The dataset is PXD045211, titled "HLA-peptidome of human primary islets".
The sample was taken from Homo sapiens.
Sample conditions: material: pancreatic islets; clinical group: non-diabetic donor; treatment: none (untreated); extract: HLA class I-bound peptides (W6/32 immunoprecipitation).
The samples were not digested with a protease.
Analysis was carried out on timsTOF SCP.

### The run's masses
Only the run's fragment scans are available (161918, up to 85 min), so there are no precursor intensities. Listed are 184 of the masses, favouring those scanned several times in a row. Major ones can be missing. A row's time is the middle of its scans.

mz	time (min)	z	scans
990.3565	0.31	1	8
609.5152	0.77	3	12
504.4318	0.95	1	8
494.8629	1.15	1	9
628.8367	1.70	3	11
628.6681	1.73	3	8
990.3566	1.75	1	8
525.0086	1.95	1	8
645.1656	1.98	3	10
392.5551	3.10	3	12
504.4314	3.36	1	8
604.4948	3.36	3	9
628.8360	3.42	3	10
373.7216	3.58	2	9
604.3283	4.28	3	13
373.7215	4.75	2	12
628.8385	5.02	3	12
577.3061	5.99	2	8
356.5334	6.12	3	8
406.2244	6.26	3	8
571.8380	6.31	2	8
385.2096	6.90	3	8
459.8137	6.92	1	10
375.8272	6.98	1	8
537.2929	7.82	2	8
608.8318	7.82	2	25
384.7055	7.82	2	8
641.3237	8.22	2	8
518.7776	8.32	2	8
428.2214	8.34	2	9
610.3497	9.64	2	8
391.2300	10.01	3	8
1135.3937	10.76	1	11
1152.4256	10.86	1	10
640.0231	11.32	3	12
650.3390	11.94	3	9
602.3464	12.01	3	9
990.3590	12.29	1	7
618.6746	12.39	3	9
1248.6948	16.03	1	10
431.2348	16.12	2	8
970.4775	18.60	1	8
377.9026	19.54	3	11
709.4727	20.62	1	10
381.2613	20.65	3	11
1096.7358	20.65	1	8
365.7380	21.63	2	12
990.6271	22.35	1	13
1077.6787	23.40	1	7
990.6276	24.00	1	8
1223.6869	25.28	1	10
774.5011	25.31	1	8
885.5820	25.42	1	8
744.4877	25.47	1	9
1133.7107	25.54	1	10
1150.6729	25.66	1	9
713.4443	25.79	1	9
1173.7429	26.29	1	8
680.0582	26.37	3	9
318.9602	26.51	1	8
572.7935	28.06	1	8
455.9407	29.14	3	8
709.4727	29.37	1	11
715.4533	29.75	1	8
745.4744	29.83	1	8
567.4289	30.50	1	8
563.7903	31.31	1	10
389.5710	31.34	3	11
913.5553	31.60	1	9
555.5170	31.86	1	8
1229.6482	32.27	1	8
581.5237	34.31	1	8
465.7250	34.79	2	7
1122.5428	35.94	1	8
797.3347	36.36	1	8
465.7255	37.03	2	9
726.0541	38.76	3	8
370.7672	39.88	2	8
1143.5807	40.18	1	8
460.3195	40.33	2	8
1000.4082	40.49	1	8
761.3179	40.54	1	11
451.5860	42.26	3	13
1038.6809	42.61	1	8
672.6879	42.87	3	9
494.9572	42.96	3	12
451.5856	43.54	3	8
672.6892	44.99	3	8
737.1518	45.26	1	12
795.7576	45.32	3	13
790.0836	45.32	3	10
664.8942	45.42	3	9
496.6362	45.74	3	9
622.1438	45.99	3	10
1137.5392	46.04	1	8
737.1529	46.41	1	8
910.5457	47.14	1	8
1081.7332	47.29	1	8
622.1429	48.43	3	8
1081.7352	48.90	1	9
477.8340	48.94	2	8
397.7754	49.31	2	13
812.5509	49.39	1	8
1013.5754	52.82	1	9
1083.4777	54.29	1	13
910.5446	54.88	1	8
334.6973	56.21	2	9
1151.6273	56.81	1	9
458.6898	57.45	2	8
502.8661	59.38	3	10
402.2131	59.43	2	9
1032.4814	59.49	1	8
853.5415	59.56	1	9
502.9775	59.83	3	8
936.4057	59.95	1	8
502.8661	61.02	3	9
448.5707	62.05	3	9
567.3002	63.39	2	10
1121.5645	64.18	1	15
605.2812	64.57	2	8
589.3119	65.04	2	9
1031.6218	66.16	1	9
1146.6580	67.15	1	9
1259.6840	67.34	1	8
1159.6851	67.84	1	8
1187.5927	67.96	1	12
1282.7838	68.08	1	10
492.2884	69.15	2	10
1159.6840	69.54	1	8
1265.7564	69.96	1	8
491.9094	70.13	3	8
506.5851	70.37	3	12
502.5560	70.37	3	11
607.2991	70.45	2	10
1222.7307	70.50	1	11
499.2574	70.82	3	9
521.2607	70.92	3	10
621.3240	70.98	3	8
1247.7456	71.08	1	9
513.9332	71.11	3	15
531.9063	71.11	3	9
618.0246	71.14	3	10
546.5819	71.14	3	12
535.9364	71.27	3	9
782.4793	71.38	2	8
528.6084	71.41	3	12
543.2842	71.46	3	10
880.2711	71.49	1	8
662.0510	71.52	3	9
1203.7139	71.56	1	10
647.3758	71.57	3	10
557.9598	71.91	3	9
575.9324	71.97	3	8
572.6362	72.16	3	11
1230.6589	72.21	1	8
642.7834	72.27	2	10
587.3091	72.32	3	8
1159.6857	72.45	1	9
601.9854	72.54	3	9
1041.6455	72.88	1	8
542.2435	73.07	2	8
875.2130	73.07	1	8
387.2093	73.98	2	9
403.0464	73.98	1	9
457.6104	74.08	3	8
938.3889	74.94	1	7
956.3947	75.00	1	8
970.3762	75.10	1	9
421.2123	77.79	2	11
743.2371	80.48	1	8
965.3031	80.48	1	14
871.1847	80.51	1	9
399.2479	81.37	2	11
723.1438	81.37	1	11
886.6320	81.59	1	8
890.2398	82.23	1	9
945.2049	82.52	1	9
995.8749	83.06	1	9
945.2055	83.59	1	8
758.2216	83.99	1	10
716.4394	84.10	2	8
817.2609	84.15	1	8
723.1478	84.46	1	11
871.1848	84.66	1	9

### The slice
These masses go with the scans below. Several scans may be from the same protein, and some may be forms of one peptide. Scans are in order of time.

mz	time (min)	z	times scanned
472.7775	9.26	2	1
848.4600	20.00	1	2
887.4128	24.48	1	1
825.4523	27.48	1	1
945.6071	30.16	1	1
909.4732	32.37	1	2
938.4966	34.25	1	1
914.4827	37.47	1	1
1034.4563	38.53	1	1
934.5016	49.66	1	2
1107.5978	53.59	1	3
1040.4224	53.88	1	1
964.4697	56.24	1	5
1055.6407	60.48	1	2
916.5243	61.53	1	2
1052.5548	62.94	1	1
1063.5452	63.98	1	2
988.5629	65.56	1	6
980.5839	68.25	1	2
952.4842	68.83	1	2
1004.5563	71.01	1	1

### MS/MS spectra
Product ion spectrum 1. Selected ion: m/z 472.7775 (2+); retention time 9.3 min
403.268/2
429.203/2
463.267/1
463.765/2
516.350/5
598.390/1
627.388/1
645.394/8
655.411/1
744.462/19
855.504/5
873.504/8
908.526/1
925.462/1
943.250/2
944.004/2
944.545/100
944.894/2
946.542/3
Labelled peaks:
* 944.545 = p
* 744.462 = y7
* 645.394 = y6
* 873.504 = y8
* 516.350 = y5
* 855.504 = b8
* 403.268 = y4
* 463.765 = p-H2O++
* 429.203 = b4
* 627.388 = y6-H2O
Sequence: AEVELKKGA (firm)

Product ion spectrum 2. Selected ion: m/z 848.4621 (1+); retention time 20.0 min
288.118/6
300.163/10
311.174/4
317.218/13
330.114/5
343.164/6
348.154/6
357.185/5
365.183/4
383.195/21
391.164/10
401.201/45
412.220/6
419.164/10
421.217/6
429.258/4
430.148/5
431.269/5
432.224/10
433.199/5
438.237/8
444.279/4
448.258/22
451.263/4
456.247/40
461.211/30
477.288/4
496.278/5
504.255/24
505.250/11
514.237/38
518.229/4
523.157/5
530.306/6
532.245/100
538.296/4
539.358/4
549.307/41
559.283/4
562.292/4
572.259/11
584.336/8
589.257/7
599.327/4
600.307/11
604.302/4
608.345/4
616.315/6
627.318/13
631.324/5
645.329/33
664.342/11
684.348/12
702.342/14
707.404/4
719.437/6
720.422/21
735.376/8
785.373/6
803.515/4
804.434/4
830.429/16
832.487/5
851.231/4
Labelled peaks:
* 532.245 = b5
* 401.201 = b4
* 549.307 = y5
* 514.237 = b5-H2O
* 645.329 = b6
* 461.211 = internal-DTMI
* 504.255 = a5
* 448.258 = y4
* 383.195 = b4-H2O
* 830.429 = p-H2O
* 702.342 = b7
* 317.218 = y3
* 627.318 = b6-H2O
* 684.348 = b7-H2O
* 664.342 = y6
* 505.250 = a5 M+1
* 419.164 = internal-ADTM
* 300.163 = b3
* 735.376 = y7
* 288.118 = internal-ADT
Sequence: LADTMIGK (firm)

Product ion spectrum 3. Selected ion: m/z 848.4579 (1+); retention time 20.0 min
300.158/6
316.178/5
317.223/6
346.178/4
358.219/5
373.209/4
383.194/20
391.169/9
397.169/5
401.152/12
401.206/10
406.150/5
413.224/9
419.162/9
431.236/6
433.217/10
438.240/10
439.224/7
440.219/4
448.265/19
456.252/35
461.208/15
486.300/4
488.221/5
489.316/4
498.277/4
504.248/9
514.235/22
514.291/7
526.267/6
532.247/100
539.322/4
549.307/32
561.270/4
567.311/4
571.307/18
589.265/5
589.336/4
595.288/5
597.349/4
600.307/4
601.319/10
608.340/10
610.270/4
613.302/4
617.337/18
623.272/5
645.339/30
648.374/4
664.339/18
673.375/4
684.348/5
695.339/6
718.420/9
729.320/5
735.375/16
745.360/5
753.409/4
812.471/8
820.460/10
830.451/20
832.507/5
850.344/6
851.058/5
Same precursor as scan 2 and at about the same time. Shared peaks include that scan's b4, b5, b6, y3, y4, y5, y6 and y7.
Labelled peaks:
* 532.247 = b5
* 549.307 = y5
* 645.339 = b6
* 514.235 = b5-H2O
* 383.194 = b4-H2O
* 830.451 = p-H2O
* 448.265 = y4
* 664.339 = y6
* 617.337 = a6
* 735.375 = y7
* 461.208 = internal-DTMI
* 401.206 = b4
* 504.248 = a5
* 419.162 = internal-ADTM
* 317.223 = y3
* 431.236 = y4-NH3
* 300.158 = b3
* 684.348 = b7-H2O
* 373.209 = a4
* 346.178 = internal-TMI
Sequence: LADTMIGK (firm)

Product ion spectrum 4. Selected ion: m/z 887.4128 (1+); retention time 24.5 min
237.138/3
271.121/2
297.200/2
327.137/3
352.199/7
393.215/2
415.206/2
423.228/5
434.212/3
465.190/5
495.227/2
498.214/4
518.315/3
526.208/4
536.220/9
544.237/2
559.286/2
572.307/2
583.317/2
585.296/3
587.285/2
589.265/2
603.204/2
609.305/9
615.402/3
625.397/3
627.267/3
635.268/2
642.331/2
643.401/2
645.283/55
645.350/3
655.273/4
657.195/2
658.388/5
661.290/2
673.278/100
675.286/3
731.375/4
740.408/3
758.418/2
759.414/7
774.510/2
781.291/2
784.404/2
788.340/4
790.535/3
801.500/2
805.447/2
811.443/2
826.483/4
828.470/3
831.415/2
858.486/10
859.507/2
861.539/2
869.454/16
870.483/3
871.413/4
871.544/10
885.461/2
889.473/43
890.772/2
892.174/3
Labelled peaks:
* 673.278 = b6
* 645.283 = a6
* 609.305 = y6
* 536.220 = b5
* 352.199 = y3
* 423.228 = y4
* 465.190 = b4
* 655.273 = b6-H2O
Sequence: FMGEAHPV (firm)

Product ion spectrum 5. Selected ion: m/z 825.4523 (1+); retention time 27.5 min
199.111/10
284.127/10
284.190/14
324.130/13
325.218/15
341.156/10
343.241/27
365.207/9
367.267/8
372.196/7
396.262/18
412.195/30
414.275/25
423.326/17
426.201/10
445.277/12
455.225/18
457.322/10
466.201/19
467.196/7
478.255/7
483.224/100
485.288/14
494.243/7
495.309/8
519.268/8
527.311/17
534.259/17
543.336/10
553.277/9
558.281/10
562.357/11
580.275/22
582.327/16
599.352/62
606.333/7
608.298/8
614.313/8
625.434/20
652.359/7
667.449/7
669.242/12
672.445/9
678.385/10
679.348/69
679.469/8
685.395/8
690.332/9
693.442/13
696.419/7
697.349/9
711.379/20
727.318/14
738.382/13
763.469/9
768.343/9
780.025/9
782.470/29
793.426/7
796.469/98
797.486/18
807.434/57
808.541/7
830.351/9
Labelled peaks:
* 483.224 = b5
* 679.348 = b7
* 599.352 = y6
* 807.434 = p-H2O
* 412.195 = b4
* 343.241 = y3
* 414.275 = y4
* 580.275 = b6
* 711.379 = y7-NH3
* 466.201 = b5-NH3
* 455.225 = a5
* 396.262 = y4-H2O
* 582.327 = y6-NH3
* 284.127 = b3
* 199.111 = a2
* 467.196 = b5-NH3 M+1
Sequence: PEGQAPVK (good)

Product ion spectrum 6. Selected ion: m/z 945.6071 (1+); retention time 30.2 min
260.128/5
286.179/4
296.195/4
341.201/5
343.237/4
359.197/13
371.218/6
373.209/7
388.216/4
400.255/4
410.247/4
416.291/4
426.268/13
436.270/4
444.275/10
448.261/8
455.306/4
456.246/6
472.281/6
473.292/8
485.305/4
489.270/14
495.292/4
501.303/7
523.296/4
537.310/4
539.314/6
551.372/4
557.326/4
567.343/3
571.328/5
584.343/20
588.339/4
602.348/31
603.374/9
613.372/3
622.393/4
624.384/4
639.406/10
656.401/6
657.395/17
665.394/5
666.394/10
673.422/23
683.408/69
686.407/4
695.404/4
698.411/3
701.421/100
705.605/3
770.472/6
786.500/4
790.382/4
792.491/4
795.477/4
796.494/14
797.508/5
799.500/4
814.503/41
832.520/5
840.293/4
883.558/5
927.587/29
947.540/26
Labelled peaks:
* 701.421 = b7
* 683.408 = b7-H2O
* 814.503 = b8
* 602.348 = b6
* 927.587 = p-H2O
* 673.422 = a7
* 584.343 = b6-H2O
* 796.494 = b8-H2O
* 426.268 = b4-H2O
* 359.197 = internal-TGTV
* 444.275 = b4
* 603.374 = y6
* 373.209 = internal-TITG
* 501.303 = b5
* 260.128 = internal-TGT
* 797.508 = b8-H2O M+1
* 799.500 = y8-H2O
* 786.500 = a8
* 416.291 = a4
* 343.237 = b3
Sequence: KTITGTVLI (firm)

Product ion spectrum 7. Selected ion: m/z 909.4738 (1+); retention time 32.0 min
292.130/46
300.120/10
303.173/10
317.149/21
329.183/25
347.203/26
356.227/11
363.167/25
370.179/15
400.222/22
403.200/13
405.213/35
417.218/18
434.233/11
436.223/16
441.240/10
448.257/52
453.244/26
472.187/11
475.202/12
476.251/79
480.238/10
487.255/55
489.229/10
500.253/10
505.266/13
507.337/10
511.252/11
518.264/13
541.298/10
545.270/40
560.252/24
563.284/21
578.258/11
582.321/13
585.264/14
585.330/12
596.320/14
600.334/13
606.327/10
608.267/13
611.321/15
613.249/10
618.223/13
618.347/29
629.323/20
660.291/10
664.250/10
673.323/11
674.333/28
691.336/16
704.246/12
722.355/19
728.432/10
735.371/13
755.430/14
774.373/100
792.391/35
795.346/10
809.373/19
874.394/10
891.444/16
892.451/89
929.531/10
Labelled peaks:
* 774.373 = b8-H2O
* 892.451 = p-NH3
* 476.251 = b5
* 487.255 = y5-H2O
* 448.257 = a5
* 292.130 = b3
* 545.270 = b6-H2O
* 792.391 = b8
* 405.213 = b4
* 618.347 = y6
* 329.183 = y3-H2O
* 400.222 = internal-IASQ
* 317.149 = internal-SQT
* 563.284 = b6
* 691.336 = b7
* 600.334 = y6-H2O
* 505.266 = y5
* 673.323 = b7-H2O
* 434.233 = y4
Sequence: GAYIASQTV (firm)

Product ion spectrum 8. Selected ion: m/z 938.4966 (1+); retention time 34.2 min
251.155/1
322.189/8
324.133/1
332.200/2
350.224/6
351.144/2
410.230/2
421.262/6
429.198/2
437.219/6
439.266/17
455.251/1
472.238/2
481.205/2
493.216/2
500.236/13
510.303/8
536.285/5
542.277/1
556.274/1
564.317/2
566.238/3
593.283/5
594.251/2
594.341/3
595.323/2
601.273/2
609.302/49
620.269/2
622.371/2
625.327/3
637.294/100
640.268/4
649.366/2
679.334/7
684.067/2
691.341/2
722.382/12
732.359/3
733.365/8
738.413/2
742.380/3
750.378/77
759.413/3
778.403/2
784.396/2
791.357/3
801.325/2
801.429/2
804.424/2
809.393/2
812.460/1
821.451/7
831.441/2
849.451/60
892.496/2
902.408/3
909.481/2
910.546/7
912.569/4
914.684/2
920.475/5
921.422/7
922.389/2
Labelled peaks:
* 637.294 = b6
* 750.378 = b7
* 849.451 = b8
* 609.302 = a6
* 439.266 = y4
* 500.236 = b5
* 722.382 = a7
* 510.303 = y5
* 322.189 = internal-AHL
* 821.451 = a8
* 350.224 = internal-HLV
* 437.219 = internal-IDAH
* 421.262 = y4-H2O
* 920.475 = p-H2O
* 625.327 = y6
* 738.413 = y7
* 831.441 = b8-H2O
* 472.238 = a5
* 429.198 = b4
* 251.155 = internal-HL
* 324.133 = internal-DAH
Sequence: AEIDAHLVA (firm)

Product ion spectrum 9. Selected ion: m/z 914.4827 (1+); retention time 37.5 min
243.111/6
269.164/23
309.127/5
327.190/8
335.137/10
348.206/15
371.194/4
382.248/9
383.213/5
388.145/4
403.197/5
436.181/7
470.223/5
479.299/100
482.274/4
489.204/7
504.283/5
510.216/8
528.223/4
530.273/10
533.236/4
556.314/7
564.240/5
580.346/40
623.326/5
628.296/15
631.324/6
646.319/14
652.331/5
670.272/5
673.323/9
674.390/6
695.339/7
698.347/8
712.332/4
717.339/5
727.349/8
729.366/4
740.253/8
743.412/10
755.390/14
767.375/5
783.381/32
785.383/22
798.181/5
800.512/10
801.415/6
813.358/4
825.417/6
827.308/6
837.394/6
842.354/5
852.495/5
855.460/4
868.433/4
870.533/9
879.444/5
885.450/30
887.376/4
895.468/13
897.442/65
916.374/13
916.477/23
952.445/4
Labelled peaks:
* 479.299 = y4
* 897.442 = p-NH3
* 580.346 = y5
* 783.381 = b7
* 269.164 = y2
* 348.206 = internal-PLH
* 646.319 = b6
* 755.390 = a7
* 743.412 = y6
* 335.137 = b3
* 382.248 = y3
* 436.181 = b4
* 533.236 = b5
Sequence: NGYTPLHI (firm)

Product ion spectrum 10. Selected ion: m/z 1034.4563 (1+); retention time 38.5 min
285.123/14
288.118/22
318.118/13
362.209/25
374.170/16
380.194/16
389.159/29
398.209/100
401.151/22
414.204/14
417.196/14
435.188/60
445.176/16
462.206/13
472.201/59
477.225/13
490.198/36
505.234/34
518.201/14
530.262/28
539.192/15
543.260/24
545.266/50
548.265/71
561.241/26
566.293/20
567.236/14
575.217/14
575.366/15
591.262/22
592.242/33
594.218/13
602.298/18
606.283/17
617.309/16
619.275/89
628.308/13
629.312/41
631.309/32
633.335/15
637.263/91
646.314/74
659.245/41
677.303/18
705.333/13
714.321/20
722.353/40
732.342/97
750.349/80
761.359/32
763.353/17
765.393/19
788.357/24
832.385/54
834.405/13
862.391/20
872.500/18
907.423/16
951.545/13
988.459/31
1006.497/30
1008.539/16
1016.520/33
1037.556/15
Labelled peaks:
* 398.209 = y3
* 732.342 = b7-H2O
* 637.263 = b6
* 619.275 = b6-H2O
* 750.349 = b7
* 646.314 = y5
* 435.188 = internal-ADTF
* 472.201 = b5-H2O
* 832.385 = y7
* 545.266 = y4
* 722.353 = a7
* 490.198 = b5
* 761.359 = y6
* 389.159 = b4
* 362.209 = internal-TFL
* 288.118 = internal-ADT
* 380.194 = y3-H2O
* 285.123 = y2
* 318.118 = internal-MAD
* 462.206 = a5
* 628.308 = y5-H2O
Sequence: AMADTFLEH (firm)

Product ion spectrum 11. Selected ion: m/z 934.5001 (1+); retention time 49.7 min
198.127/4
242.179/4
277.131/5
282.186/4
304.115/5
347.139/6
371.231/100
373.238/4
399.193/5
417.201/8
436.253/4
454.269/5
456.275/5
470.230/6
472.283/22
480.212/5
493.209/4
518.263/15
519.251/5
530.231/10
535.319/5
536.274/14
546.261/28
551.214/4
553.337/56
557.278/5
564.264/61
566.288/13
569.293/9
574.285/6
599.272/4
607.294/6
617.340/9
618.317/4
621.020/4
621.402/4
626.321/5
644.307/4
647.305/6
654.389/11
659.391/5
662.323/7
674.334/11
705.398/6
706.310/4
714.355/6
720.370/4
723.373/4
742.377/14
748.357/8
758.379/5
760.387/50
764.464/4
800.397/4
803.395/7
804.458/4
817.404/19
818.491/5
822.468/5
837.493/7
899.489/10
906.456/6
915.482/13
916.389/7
Labelled peaks:
* 371.231 = y4
* 564.264 = b5
* 760.387 = b7
* 546.261 = b5-H2O
* 472.283 = y5
* 817.404 = b8
* 536.274 = a5
* 742.377 = b7-H2O
* 674.334 = y7
* 569.293 = y6-H2O
* 417.201 = internal-LSDT
* 304.115 = internal-SDT
* 454.269 = y5-H2O
Sequence: FLSDTPVGV (firm)

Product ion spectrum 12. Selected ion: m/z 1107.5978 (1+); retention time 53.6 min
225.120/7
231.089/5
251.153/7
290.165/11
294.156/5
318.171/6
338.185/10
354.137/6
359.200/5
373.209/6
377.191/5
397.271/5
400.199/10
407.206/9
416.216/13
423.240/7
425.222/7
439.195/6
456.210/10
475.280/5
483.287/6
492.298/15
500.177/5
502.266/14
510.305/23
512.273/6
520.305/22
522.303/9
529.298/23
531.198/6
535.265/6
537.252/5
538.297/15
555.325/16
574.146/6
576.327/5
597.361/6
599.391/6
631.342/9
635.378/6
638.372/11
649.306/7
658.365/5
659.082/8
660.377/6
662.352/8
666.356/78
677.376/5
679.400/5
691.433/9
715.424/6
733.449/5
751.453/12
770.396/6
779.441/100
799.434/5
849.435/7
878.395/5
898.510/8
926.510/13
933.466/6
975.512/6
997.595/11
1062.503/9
Labelled peaks:
* 779.441 = b7
* 666.356 = b6
* 510.305 = a5
* 520.305 = b5-H2O
* 538.297 = b5
* 926.510 = b8
* 416.216 = internal-SSLQ
* 751.453 = a7
* 338.185 = b3
* 407.206 = b4-H2O
* 898.510 = a8
* 251.153 = b2
* 425.222 = b4
* 770.396 = y6
Sequence: HLSSLQLFY (firm)

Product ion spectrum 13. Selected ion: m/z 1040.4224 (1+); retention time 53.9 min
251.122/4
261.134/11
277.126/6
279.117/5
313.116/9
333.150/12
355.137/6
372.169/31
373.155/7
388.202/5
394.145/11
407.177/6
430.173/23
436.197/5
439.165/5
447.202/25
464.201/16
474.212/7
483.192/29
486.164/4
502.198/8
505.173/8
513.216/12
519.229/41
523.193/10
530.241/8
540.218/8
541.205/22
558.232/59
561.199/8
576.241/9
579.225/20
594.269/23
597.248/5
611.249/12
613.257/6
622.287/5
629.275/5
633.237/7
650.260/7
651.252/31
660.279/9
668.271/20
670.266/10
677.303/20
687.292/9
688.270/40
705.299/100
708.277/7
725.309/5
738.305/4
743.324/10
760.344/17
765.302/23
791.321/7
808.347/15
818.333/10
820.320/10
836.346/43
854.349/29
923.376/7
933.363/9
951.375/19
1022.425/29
Labelled peaks:
* 705.299 = b6
* 558.232 = b5
* 836.346 = b7
* 519.229 = internal-WGQF
* 688.270 = b6-NH3
* 372.169 = internal-WGQ
* 651.252 = y6-NH3
* 854.349 = y7
* 483.192 = y4
* 430.173 = b4
* 541.205 = b5-NH3
* 668.271 = y6
* 677.303 = a6
* 951.375 = b8
* 464.201 = internal-GQFM
* 808.347 = a7
* 611.249 = y5
* 394.145 = internal-FMD
* 818.333 = b7-H2O
* 933.363 = b8-H2O
* 687.292 = b6-H2O
* 540.218 = b5-H2O
* 530.241 = a5
* 373.155 = b3
* 650.260 = y6-H2O
* 923.376 = a8
* 407.177 = internal-QFM
* 279.117 = internal-FM
* 251.122 = internal-FM-CO
Sequence: GEWGQFMDA (firm)

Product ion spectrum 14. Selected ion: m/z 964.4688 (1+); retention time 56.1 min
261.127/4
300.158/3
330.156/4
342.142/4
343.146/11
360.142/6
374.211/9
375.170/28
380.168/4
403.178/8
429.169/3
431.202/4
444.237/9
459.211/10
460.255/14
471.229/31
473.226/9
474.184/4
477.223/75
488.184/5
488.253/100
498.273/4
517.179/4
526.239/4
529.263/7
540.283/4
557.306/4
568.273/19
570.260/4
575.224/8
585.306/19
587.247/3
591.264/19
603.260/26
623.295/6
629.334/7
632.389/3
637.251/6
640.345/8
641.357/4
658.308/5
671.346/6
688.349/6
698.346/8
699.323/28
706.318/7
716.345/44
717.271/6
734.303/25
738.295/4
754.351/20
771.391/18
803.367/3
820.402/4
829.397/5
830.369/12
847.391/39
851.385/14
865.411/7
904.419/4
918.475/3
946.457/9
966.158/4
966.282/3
Labelled peaks:
* 488.253 = b4
* 477.223 = y4
* 716.345 = b6
* 847.391 = b7
* 471.229 = b4-NH3
* 699.323 = b6-NH3
* 375.170 = internal-PYN
* 603.260 = internal-PYNPM
* 734.303 = internal-PYNPMM
* 591.264 = y5
* 585.306 = b5
* 568.273 = b5-NH3
* 851.385 = y7
* 460.255 = a4
* 830.369 = b7-NH3
* 343.146 = internal-NPM
* 459.211 = y4-H2O
* 374.211 = b3
* 946.457 = p-H2O
* 698.346 = b6-H2O
* 688.349 = a6
* 360.142 = internal-PMM
* 261.127 = internal-PY
* 557.306 = a5
* 380.168 = y3
* 474.184 = internal-NPMM
Sequence: LPYNPMMV (firm)

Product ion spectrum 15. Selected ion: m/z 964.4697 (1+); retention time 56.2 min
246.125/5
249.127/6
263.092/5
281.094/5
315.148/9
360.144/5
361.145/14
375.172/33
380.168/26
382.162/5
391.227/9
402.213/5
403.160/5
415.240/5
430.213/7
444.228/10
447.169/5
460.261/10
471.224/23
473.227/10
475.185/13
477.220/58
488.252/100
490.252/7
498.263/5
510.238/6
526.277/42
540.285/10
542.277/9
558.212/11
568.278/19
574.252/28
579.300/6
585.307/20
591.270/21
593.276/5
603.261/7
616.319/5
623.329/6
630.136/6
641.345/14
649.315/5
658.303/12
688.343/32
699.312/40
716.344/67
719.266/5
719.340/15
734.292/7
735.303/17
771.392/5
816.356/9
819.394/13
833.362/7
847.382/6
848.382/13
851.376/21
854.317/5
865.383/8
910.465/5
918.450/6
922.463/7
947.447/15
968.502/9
The same precursor as scan 14 and at about the same time. Recurring here: that scan's b4, b5, b6, b7, y3, y4, y5 and y7.
Labelled peaks:
* 488.252 = b4
* 716.344 = b6
* 477.220 = y4
* 699.312 = b6-NH3
* 375.172 = internal-PYN
* 688.343 = a6
* 380.168 = y3
* 471.224 = b4-NH3
* 851.376 = y7
* 591.270 = y5
* 585.307 = b5
* 568.278 = b5-NH3
* 947.447 = p-NH3
* 819.394 = a7
* 460.261 = a4
* 603.261 = internal-PYNPM
* 734.292 = internal-PYNPMM
* 249.127 = y2
* 847.382 = b7
* 360.144 = internal-PMM
* 263.092 = internal-MM
Sequence: LPYNPMMV (firm)

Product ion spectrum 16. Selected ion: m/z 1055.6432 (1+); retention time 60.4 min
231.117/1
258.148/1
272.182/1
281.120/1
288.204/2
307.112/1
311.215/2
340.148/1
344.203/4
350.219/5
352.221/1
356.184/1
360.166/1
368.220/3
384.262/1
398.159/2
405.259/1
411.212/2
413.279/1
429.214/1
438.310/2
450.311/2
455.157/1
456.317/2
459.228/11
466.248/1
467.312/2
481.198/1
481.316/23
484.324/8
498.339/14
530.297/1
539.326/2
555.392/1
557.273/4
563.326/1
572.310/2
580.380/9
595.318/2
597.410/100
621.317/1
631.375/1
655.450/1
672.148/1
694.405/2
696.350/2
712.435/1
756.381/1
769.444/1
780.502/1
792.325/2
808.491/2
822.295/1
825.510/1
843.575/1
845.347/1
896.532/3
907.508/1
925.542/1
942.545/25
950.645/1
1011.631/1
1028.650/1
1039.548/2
Labelled peaks:
* 597.410 = y5
* 481.316 = y4-NH3
* 498.339 = y4
* 459.228 = b4
* 580.380 = y5-NH3
* 344.203 = b3
* 808.491 = y7-NH3
* 288.204 = y2
* 231.117 = b2
* 712.435 = y6
* 907.508 = b8-NH3
Sequence: VMLDVPIRL (firm)

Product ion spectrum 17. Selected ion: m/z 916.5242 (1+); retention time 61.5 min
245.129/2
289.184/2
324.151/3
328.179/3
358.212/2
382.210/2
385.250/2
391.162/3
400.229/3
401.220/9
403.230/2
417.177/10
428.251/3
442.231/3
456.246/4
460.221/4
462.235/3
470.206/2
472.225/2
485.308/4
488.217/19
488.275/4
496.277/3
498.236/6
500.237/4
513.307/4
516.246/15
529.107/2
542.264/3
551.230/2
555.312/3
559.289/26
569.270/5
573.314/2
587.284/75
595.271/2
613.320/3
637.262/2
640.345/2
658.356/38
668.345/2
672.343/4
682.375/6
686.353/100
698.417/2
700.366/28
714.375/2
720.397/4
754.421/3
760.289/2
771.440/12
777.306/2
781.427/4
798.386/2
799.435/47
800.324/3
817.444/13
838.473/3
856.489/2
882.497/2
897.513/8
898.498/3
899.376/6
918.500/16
Labelled peaks:
* 686.353 = b7
* 587.284 = b6
* 799.435 = b8
* 658.356 = a7
* 559.289 = a6
* 488.217 = internal-PFGDA
* 516.246 = b5
* 817.444 = y8
* 771.440 = a8
* 417.177 = internal-PFGD
* 401.220 = b4
* 498.236 = b5-H2O
* 569.270 = b6-H2O
* 781.427 = b8-H2O
* 720.397 = y7
* 391.162 = internal-FGDA
* 898.498 = p-H2O
* 555.312 = y6-H2O
* 668.345 = b7-H2O
* 245.129 = internal-PF
Sequence: VPFGDAVLV (firm)

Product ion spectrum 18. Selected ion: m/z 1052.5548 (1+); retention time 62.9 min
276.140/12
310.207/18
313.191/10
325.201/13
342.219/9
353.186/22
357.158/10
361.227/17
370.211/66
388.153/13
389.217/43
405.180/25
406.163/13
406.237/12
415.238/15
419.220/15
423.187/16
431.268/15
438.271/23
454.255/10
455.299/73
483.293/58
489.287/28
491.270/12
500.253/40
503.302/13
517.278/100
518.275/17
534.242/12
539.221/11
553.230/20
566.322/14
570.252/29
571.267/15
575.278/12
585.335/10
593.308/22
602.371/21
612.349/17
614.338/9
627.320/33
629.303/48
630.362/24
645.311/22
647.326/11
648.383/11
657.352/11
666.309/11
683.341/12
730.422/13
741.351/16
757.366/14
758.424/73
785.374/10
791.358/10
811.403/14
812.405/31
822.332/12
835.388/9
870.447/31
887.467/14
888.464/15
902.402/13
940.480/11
Labelled peaks:
* 758.424 = b7
* 455.299 = a5
* 370.211 = b4
* 483.293 = b5
* 389.217 = internal-IFQ
* 870.447 = b8-NH3
* 570.252 = y4
* 405.180 = y3-H2O
* 630.362 = b6
* 353.186 = b4-NH3
* 602.371 = a6
* 553.230 = y4-NH3
* 612.349 = b6-H2O
* 423.187 = y3
* 888.464 = b8 M+1
* 811.403 = y7
* 887.467 = b8
* 730.422 = a7
* 683.341 = y5
* 666.309 = y5-NH3
* 313.191 = b3
* 342.219 = a4
Sequence: IQAGIFQEF (firm)

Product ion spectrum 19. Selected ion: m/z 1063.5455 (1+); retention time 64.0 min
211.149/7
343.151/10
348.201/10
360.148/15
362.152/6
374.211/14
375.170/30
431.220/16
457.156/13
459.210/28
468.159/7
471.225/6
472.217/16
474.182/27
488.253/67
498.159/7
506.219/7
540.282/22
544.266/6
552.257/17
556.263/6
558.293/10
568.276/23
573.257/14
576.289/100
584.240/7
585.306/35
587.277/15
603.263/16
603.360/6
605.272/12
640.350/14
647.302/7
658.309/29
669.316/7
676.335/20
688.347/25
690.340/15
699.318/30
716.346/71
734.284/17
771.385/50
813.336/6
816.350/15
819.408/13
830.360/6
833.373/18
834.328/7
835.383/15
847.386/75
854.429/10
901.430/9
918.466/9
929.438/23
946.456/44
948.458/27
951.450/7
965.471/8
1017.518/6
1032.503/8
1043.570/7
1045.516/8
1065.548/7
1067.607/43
Relative to scan 15, this peptide measures about 99.08 Da heavier. Recurring here: scan 15's b4, b5, b6 and b7. Shifted by that mass: that scan's y2 to 348.201 (y3 here), y4 to 576.289 (y5 here), y5 to 690.340 (y6 here).
Labelled peaks:
* 576.289 = y5
* 847.386 = b7
* 716.346 = b6
* 488.253 = b4
* 946.456 = b8
* 585.306 = b5
* 375.170 = internal-PYN
* 699.318 = b6-NH3
* 459.210 = internal-PMMV
* 474.182 = internal-NPMM
* 688.347 = a6
* 929.438 = b8-NH3
* 568.276 = b5-NH3
* 603.263 = internal-PYNPM
* 472.217 = internal-PYNP
* 690.340 = y6
* 360.148 = internal-PMM
* 374.211 = b3
* 343.151 = internal-NPM
* 348.201 = y3
* 918.466 = a8
* 1045.516 = p-H2O
* 211.149 = b2
* 471.225 = b4-NH3
* 830.360 = b7-NH3
Sequence: LPYNPMMVV (firm)

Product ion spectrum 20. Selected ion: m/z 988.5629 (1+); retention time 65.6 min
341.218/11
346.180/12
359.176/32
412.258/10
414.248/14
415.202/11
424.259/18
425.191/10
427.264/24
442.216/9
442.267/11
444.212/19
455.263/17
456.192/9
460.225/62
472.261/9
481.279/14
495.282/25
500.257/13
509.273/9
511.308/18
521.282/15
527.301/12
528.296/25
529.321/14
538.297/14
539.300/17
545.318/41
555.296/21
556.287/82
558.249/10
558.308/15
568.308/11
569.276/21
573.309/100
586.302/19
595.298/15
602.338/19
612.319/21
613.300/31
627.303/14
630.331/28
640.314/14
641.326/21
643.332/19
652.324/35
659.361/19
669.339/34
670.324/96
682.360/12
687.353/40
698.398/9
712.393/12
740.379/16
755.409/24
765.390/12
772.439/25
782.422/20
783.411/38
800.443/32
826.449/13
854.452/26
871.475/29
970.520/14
Labelled peaks:
* 573.309 = b5
* 670.324 = b7-NH3
* 556.287 = b5-NH3
* 460.225 = b4
* 545.318 = a5
* 687.353 = b7
* 783.411 = b8-NH3
* 669.339 = b7-H2O
* 359.176 = internal-LMN
* 800.443 = b8
* 613.300 = b6-NH3
* 871.475 = b9
* 630.331 = b6
* 854.452 = b9-NH3
* 772.439 = a8
* 555.296 = b5-H2O
* 612.319 = b6-H2O
* 782.422 = b8-H2O
* 659.361 = a7
* 602.338 = a6
* 346.180 = b3
* 341.218 = y4-H2O
* 472.261 = internal-LMNL
Sequence: TLMNLGGLAV (firm)

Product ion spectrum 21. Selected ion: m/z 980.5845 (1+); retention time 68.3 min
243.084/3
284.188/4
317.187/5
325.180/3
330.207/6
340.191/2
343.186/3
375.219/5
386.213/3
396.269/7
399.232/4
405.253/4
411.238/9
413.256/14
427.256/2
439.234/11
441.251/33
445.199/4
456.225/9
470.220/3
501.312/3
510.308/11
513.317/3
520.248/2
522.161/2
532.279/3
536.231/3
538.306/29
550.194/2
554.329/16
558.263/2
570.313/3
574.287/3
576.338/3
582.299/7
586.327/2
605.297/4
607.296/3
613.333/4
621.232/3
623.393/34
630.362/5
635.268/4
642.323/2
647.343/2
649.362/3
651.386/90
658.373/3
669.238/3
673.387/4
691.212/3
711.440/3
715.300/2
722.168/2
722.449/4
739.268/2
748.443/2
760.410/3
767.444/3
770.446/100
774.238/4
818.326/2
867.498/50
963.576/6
Labelled peaks:
* 770.446 = y7
* 651.386 = b6
* 867.498 = y8
* 623.393 = a6
* 441.251 = internal-PPFV
* 538.306 = internal-PPPFV
* 439.234 = internal-PPPF
* 330.207 = y3
* 963.576 = p-NH3
* 673.387 = y6
* 405.253 = b4
* 576.338 = y5
* 748.443 = b7
Sequence: LPPPFVPTL (good)

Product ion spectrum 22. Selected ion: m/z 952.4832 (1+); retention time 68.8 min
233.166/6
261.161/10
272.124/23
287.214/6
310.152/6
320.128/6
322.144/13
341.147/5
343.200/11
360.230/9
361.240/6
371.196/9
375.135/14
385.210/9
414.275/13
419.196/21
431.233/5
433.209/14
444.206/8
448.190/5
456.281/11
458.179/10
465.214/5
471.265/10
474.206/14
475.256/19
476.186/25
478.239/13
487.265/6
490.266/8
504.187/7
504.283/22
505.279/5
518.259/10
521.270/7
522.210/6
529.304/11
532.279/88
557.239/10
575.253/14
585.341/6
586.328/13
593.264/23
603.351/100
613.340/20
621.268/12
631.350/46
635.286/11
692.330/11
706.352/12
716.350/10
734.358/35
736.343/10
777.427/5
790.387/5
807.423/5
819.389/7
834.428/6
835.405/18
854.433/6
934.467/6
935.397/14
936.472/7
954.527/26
Labelled peaks:
* 603.351 = a6
* 532.279 = b5
* 631.350 = b6
* 734.358 = b7
* 272.124 = internal-VDG
* 593.264 = y6
* 504.283 = a5
* 613.340 = b6-H2O
* 475.256 = b4
* 835.405 = b8
* 375.135 = internal-DGVC
* 575.253 = y6-H2O
* 322.144 = y3
* 478.239 = y5
* 692.330 = y7
* 716.350 = b7-H2O
* 261.161 = b2
* 360.230 = b3
* 385.210 = internal-LVDG
* 371.196 = internal-VDGV
* 934.467 = p-H2O
* 233.166 = a2
* 505.279 = a5 M+1
Sequence: FLVDGVCTV (firm)

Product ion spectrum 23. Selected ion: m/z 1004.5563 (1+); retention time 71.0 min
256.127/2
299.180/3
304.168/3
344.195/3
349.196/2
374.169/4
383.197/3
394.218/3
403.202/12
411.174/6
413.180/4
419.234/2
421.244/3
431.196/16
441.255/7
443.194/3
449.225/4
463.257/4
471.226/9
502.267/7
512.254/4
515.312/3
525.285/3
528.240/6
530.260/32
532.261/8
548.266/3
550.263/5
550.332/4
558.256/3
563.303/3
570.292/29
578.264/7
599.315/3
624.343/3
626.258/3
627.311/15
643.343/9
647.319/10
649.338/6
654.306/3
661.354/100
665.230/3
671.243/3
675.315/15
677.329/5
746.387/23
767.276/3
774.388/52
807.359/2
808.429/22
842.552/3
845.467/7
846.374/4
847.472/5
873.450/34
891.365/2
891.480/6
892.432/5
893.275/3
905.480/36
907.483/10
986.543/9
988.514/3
Labelled peaks:
* 661.354 = y6
* 774.388 = b7
* 905.480 = y8
* 873.450 = b8
* 530.260 = internal-PEGFV
* 570.292 = b5
* 746.387 = a7
* 808.429 = y7
* 431.196 = internal-FPEG
* 675.315 = internal-PFPEGF
* 627.311 = b6
* 986.543 = p-H2O
* 643.343 = y6-H2O
* 471.226 = internal-PFPE
* 441.255 = b4
* 845.467 = a8
* 528.240 = internal-PFPEG
* 374.169 = internal-FPE
* 599.315 = a6
* 344.195 = b3
* 304.168 = internal-GFV
Sequence: VPFPEGFVI (firm)

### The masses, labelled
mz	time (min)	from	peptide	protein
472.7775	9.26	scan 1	AEVELKKGA	PKM
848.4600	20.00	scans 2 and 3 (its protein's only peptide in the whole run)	LADTMIGK	SPIN1 (rests on one peptide)
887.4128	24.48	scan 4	FMGEAHPV	CAMSAP1
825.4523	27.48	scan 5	PEGQAPVK	TAGLN2
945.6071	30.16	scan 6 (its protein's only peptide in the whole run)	KTITGTVLI	DSG2 (rests on one peptide)
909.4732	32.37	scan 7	GAYIASQTV	PSMB5
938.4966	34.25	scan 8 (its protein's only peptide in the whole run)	AEIDAHLVA	PSMA6 (rests on one peptide)
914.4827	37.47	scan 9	NGYTPLHI	ANK1 (or a close relative)
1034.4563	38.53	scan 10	AMADTFLEH	PKM (or a close relative)
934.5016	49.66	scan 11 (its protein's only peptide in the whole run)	FLSDTPVGV	IQSEC2 (rests on one peptide)
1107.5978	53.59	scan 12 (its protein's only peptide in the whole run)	HLSSLQLFY	SCNM1 (rests on one peptide)
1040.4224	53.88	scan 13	GEWGQFMDA	NSUN2
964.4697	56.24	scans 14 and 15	LPYNPMMV	DVL2
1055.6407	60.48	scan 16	VMLDVPIRL	RASAL2
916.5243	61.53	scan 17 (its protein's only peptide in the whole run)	VPFGDAVLV	NADSYN1 (rests on one peptide)
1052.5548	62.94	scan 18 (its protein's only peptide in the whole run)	IQAGIFQEF	RAD1 (rests on one peptide)
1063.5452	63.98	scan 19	LPYNPMMVV	DVL2
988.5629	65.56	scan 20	TLMNLGGLAV	TAGLN2
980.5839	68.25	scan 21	LPPPFVPTL	PKN1
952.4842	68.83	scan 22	FLVDGVCTV	SPART
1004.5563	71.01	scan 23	VPFPEGFVI	NSUN2

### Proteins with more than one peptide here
- Scans 1 and 10: 2 peptides of Pyruvate kinase PKM (PKM, P14618). These scans cover residues 21-29 and 130-138 of its 531 residues. 1 of the peptides could also come from a close relative.
- Scans 5 and 20: 2 peptides of Transgelin-2 (TAGLN2, P37802). These scans cover residues 71-78 and 128-137 of its 199 residues.
- Scans 13 and 23: 2 peptides of RNA cytosine C(5)-methyltransferase NSUN2 (NSUN2, Q08J23). These scans cover residues 61-69 and 204-212 of its 767 residues.
- Scans 14, 15 and 19: 2 peptides of Segment polarity protein dishevelled homolog DVL-2 (DVL2, O14641). These scans cover residues 675-683 of its 736 residues.